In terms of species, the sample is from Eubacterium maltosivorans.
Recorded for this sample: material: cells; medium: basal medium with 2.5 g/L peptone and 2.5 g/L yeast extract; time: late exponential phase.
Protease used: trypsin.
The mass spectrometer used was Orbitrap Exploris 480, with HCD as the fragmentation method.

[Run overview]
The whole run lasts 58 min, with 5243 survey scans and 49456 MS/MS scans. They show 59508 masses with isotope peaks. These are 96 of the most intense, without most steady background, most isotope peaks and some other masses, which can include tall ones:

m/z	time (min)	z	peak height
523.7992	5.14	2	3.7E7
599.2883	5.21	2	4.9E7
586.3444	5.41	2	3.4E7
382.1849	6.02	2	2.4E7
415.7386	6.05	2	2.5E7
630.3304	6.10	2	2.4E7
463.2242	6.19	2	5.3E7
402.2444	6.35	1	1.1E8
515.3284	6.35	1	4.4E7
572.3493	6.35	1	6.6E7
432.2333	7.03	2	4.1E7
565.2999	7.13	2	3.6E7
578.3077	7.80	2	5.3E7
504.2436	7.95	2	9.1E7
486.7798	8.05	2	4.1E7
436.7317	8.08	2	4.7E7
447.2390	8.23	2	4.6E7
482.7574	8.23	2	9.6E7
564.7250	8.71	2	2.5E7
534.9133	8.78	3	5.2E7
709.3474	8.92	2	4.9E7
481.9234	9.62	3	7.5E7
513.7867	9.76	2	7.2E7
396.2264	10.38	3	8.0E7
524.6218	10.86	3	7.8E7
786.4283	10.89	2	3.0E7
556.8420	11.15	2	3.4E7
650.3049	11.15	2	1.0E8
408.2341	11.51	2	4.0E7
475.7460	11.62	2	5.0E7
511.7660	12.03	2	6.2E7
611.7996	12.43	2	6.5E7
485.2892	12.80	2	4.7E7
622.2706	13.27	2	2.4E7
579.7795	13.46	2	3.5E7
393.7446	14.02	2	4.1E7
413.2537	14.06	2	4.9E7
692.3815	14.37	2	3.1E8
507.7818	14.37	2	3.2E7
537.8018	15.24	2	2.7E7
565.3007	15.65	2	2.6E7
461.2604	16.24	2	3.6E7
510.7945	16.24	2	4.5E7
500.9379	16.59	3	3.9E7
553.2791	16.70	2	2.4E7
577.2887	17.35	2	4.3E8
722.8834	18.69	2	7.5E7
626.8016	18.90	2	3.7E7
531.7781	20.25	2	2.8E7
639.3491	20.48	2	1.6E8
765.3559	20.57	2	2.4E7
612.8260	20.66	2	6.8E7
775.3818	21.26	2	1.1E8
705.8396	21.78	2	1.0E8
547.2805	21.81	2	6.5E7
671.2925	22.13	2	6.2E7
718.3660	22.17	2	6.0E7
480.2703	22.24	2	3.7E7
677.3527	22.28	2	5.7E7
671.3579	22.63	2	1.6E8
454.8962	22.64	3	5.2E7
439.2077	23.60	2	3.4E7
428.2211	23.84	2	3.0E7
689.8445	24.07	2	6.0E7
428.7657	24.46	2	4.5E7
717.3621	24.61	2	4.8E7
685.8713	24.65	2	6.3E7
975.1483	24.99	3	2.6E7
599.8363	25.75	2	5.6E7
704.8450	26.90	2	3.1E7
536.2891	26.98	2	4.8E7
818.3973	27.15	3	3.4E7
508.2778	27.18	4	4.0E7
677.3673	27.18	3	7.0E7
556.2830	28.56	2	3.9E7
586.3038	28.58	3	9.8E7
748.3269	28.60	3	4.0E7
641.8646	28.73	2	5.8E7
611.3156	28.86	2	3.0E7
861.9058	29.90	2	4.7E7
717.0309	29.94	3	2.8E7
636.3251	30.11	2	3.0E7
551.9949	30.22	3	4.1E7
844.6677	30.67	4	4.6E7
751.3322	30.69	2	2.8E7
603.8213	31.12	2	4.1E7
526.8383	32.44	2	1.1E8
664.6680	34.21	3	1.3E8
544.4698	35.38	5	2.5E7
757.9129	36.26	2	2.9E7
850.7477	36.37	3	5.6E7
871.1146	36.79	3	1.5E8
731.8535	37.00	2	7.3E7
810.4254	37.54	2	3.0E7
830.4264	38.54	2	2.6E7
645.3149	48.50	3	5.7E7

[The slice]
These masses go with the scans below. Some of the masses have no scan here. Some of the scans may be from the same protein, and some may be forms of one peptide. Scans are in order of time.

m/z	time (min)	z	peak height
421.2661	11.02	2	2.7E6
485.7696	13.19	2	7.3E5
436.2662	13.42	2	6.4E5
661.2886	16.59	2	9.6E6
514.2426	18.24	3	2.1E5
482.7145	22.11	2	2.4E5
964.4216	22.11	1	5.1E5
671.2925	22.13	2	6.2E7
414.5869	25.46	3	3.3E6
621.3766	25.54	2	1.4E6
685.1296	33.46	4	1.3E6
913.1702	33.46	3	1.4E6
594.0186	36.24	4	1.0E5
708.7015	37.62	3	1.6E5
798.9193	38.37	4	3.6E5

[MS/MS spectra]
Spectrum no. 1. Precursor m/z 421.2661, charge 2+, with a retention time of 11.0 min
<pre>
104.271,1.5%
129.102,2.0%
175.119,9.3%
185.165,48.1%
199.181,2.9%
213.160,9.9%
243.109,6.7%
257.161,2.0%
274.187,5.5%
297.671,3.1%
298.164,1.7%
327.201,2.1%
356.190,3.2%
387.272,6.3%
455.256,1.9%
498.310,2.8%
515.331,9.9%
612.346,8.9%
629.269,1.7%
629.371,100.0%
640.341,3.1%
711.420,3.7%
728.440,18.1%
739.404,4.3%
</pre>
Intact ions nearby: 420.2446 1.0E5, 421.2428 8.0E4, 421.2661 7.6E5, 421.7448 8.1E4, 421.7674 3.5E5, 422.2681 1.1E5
Fragment matches: 175.119 y1 +R, 274.187 y2 +V, 387.272 y3 +I, 515.331 y4 +Q, 629.371 y5 +N, 728.440 y6 +V, 213.160 b2 +LV, 327.201 b3 +N, 455.256 b4 +Q, 257.161 y2-NH3, 612.346 y5-NH3, 711.420 y6-NH3, 185.165 a2, 243.109 int NQ, 356.190 int NQI
Peptide: LVNQIVR (secure, 99%)

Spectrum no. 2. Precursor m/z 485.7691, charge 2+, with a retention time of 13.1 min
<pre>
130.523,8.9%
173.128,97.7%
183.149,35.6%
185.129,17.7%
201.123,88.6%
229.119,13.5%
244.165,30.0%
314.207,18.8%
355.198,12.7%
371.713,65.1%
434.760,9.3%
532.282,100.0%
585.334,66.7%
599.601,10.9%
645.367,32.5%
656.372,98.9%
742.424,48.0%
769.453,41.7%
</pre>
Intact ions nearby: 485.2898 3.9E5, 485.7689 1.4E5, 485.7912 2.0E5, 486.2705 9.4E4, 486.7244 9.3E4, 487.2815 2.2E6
Fragment matches: 532.282 y5, 645.367 y6 +I, 742.424 y7 +P, 371.713 y7 2+, 229.119 b2 +LD, 201.123 a2
Peptide: LDPIGNSVR (probable, 85%)
Apparently also in the isolation window: SLIAGGVQPK [z=2] - 244.165 y2, 314.207 b3, 585.334 y6, 656.372 y7, 769.453 y8

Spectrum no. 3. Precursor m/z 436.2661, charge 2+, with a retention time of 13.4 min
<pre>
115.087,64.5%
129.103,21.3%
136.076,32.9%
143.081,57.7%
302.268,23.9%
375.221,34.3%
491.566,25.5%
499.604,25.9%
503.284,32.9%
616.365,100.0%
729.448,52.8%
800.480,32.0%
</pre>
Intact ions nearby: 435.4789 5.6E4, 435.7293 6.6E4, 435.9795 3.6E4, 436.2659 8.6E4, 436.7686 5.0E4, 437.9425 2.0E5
Fragment matches: 375.221 y3 +VEK, 503.284 y4 +Q, 616.365 y5 +L, 729.448 y6 +I, 800.480 y7 +A, 143.081 b2 +AA, 129.103 y1-H2O, 115.087 a2
Peptide: AAILQVEK (secure, 99%)

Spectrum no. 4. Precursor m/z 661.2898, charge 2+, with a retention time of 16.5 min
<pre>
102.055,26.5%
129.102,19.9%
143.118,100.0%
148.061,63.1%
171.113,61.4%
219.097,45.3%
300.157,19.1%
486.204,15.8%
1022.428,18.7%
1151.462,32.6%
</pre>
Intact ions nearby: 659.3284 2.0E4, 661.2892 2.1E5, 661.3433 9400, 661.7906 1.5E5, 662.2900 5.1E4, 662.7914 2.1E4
Fragment matches: 148.061 y1 +E, 219.097 y2 +A, 1022.428 y9, 1151.462 y10 +E, 171.113 b2 +AV, 300.157 b3 +E, 143.118 a2, 102.055 Imm-E
Peptide: AVECAKGWEEAE (probable, 90%)

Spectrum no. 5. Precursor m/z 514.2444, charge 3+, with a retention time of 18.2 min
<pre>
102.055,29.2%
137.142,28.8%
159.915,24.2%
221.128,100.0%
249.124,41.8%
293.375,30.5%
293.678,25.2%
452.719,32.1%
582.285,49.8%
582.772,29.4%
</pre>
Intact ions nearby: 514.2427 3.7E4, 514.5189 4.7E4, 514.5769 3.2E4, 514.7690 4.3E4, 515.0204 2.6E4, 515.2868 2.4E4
Fragment matches: 582.285 y10 2+, 249.124 b2 +TF, 221.128 a2, 102.055 Imm-E
Peptide: TFEPMMDSEVRAK (uncertain, 60%)

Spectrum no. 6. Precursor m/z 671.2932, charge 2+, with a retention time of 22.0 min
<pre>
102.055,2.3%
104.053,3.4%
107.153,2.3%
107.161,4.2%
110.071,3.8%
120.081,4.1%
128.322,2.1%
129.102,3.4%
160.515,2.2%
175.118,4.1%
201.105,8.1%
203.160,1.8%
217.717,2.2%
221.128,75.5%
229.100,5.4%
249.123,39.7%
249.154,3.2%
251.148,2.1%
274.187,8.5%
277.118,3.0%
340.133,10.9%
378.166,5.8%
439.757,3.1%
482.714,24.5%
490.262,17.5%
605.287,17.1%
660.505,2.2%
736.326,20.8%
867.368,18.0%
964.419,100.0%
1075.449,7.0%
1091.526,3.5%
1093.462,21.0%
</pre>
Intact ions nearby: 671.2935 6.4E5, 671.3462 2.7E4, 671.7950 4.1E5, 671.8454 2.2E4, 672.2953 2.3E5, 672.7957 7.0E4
Fragment matches: 175.118 y1 +R, 274.187 y2 +V, 490.262 y4 +SE, 605.287 y5 +D, 736.326 y6 +M, 867.368 y7 +M, 964.419 y8 +P, 482.714 y8 2+, 1093.462 y9 +E, 249.123 b2 +TF, 378.166 b3 +E, 1075.449 y9-H2O, 221.128 a2, 201.105 int PM-CO, 229.100 int PM, 277.118 int FE, 102.055 Imm-E, 104.053 Imm-M, 120.081 Imm-F
Peptide: TFEPMMDSEVR (secure, 99%)

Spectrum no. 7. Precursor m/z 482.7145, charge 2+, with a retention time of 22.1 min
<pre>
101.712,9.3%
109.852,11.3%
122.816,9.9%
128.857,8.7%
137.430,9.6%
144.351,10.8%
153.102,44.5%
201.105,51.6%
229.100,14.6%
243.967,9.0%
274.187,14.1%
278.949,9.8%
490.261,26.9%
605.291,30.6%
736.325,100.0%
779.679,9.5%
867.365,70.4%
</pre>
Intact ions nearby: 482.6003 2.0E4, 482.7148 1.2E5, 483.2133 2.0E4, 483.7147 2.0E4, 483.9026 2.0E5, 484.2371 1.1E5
Compared with scan 6, the neutral mass is about 377.16 Da lighter. The two peak together, so the shorter may have broken off the longer in the ion source. The peaks in common include that scan's y2, y4, y5, y6 and y7.
Fragment matches: 274.187 y2 +VR, 490.261 y4 +SE, 605.291 y5 +D, 736.325 y6 +M, 867.365 y7 +M, 229.100 b2 +PM, 201.105 a2
Peptide: PMMDSEVR (secure, 99%)

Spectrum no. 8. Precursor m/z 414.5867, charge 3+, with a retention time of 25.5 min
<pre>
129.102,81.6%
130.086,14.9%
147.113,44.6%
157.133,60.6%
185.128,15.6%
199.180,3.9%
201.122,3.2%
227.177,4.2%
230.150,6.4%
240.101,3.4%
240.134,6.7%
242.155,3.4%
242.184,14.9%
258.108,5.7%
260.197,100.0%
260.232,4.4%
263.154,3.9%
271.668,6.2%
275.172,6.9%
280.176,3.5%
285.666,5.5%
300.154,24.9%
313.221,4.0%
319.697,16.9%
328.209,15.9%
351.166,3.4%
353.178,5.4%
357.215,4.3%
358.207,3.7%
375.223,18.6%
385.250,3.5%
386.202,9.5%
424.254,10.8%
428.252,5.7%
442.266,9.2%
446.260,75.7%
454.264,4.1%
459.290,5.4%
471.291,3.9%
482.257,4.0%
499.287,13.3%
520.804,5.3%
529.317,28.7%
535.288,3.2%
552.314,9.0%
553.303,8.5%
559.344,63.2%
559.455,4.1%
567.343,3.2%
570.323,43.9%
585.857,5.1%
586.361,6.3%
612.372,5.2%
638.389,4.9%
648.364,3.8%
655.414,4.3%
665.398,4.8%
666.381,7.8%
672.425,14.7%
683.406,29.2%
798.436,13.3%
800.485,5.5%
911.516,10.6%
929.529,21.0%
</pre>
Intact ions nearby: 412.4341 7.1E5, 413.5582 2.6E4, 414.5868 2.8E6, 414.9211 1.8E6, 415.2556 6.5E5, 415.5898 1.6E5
Fragment matches: 147.113 y1 +K, 260.197 y2 +L, 375.223 y3 +D, 446.260 y4 +A, 559.344 y5 +L, 280.176 y5 2+, 672.425 y6 +L, 800.485 y7 +Q, 929.529 y8 +E, 529.317 y9 2+ +K, 585.857 y10 2+ +L, 185.128 b2 +AL, 313.221 b3 +K, 442.266 b4 +E, 570.323 b5 +Q, 285.666 b5 2+, 683.406 b6 +L, 129.102 y1-H2O, 130.086 y1-NH3, 242.184 y2-H2O, 357.215 y3-H2O, 428.252 y4-H2O, 911.516 y8-H2O, 520.804 y9-NH3 2+, 424.254 b4-H2O, 552.314 b5-H2O, 665.398 b6-H2O, 666.381 b6-NH3, 157.133 a2, 655.414 a6, 199.180 int LL-CO, 227.177 int LL, 258.108 int EQ, 300.154 int LAD, 386.202 int KEQ, 499.287 int LKEQ, 586.361 y10 2+ isotope
Peptide: ALKEQLLADLK (secure, 99%)

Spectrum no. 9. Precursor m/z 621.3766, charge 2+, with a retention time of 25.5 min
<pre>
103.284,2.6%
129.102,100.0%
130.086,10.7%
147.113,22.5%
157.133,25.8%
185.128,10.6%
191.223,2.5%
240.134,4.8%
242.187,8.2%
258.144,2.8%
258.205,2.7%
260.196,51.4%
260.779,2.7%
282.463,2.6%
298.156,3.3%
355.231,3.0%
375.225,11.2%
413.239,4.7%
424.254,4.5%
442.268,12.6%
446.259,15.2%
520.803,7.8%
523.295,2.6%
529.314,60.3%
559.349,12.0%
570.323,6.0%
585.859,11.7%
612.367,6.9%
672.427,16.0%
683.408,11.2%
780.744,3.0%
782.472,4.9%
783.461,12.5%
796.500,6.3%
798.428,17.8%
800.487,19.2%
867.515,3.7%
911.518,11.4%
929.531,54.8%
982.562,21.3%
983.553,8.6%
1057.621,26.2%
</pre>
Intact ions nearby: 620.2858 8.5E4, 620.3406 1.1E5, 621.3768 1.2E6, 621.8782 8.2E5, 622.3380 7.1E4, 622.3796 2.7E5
Same neutral mass as scan 8, in a different charge state and at about the same time. Recurring here: that scan's y3, y4, y5, y6, y7, y8, y9 2+ and y10 2+.
Fragment matches: 147.113 y1 +K, 260.196 y2 +L, 375.225 y3 +D, 446.259 y4 +A, 559.349 y5 +L, 672.427 y6 +L, 800.487 y7 +Q, 929.531 y8 +E, 1057.621 y9 +K, 529.314 y9 2+, 585.859 y10 2+ +L, 185.128 b2 +AL, 442.268 b4 +KE, 570.323 b5 +Q, 683.408 b6 +L, 796.500 b7 +L, 867.515 b8 +A, 982.562 b9 +D, 129.102 y1-H2O, 130.086 y1-NH3, 242.187 y2-H2O, 782.472 y7-H2O, 783.461 y7-NH3, 911.518 y8-H2O, 520.803 y9-NH3 2+, 424.254 b4-H2O, 157.133 a2, 612.367 p-H2O 2+, 240.134 int KE-H2O, 258.144 int KE, 413.239 int LLAD
Peptide: ALKEQLLADLK (secure, 99%)

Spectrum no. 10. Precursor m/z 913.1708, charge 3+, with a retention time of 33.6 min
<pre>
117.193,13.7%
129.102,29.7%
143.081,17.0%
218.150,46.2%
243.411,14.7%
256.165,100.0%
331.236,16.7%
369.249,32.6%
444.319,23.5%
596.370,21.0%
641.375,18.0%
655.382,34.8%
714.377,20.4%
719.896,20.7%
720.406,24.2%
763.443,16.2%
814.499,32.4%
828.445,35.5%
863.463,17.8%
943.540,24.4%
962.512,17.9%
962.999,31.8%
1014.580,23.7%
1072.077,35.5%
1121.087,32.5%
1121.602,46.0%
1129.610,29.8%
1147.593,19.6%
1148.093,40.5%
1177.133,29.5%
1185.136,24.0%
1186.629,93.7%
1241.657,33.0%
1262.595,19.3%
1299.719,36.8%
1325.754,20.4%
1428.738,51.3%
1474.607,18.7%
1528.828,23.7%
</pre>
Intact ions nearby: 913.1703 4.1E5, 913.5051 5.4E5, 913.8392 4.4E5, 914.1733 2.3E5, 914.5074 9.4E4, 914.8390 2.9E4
Fragment matches: 218.150 y2 +AK, 331.236 y3 +I, 444.319 y4 +I, 814.499 y7 +IQE, 943.540 y8 +E, 1014.580 y9 +A, 1129.610 y10 +D, 1186.629 y11 +G, 1299.719 y12 +L, 1428.738 y13 +E, 1121.087 y20 2+, 1185.136 y21 2+ +Q, 1241.657 y22 2+ +L, 143.081 b2 +AA, 256.165 b3 +I, 369.249 b4 +L, 596.370 b6 +QV, 655.382 b12 2+, 719.896 b13 2+ +E, 962.512 b18 2+, 1147.593 b21 2+ +IQE, 129.102 y1-H2O, 1148.093 b21 2+ isotope
Peptide: AAILQVEKDNKVELGDAEIQEIIAK (secure, 99%)

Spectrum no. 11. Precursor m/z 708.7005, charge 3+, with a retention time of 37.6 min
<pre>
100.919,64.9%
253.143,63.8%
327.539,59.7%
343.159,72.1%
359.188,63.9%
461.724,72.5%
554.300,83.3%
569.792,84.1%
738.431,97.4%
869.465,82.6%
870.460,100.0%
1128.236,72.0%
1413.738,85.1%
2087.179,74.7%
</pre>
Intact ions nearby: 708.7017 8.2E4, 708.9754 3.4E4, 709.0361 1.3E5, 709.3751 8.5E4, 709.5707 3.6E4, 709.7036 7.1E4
Fragment matches: 554.300 y4, 738.431 y6 +AL, 869.465 y7 +M, 1413.738 y12, 343.159 b4
Peptide: VGADPTGLPFNSVMALELHR (probable, 90%)

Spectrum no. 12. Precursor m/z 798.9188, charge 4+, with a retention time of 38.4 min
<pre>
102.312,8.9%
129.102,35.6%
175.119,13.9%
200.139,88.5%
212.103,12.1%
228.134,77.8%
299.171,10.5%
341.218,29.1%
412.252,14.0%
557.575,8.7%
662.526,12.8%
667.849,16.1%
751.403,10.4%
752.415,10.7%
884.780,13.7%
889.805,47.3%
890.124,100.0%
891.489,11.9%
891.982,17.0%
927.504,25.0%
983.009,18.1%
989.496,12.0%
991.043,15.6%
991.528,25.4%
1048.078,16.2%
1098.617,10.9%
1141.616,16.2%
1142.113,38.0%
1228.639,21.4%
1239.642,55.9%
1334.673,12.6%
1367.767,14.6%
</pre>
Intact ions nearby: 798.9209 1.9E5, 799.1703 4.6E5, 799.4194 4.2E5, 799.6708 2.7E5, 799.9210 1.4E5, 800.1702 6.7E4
Fragment matches: no assignments
Peptide: no reliable match

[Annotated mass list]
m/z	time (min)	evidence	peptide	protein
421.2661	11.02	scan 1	LVNQIVR	GatB/YqeY domain-containing protein (A0A4P9CDS7)
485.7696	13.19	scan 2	LDPIGNSVR	glsA
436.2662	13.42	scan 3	AAILQVEK	GatB/YqeY domain-containing protein (A0A4P9CDS7)
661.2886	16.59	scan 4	AVECAKGWEEAE	glpK
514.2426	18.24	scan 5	TFEPMMDSEVRAK (uncertain)	glpK, if the peptide is right
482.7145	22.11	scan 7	PMMDSEVR	glpK
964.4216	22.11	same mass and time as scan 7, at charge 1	PMMDSEVR	glpK
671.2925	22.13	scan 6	TFEPMMDSEVR	glpK
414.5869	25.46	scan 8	ALKEQLLADLK	GatB/YqeY domain-containing protein (A0A4P9CDS7)
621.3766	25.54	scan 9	ALKEQLLADLK	GatB/YqeY domain-containing protein (A0A4P9CDS7)
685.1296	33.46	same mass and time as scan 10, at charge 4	AAILQVEKDNKVELGDAEIQEIIAK	GatB/YqeY domain-containing protein (A0A4P9CDS7)
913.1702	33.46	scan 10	AAILQVEKDNKVELGDAEIQEIIAK	GatB/YqeY domain-containing protein (A0A4P9CDS7)
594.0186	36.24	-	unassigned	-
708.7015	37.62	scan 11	VGADPTGLPFNSVMALELHR	glsA
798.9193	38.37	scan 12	unassigned	-

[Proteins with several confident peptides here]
- Scans 1, 3, 8, 9 and 10: 4 peptides of GatB/YqeY domain-containing protein (CPZ25_017450, A0A4P9CDS7). These scans cover residues 2-12, 31-55 and 137-143 of its 147 residues.
- Scans 2 and 11: 2 peptides of Glutaminase (glsA, A0A2A5TA11). These scans cover residues 93-112 and 287-295 of its 313 residues.
- Scans 4, 6 and 7: 3 peptides of Glycerol kinase (glpK, A0A4P9C9B7). These scans cover residues 467-477 and 487-498 of its 498 residues. Scan 5 may belong here too.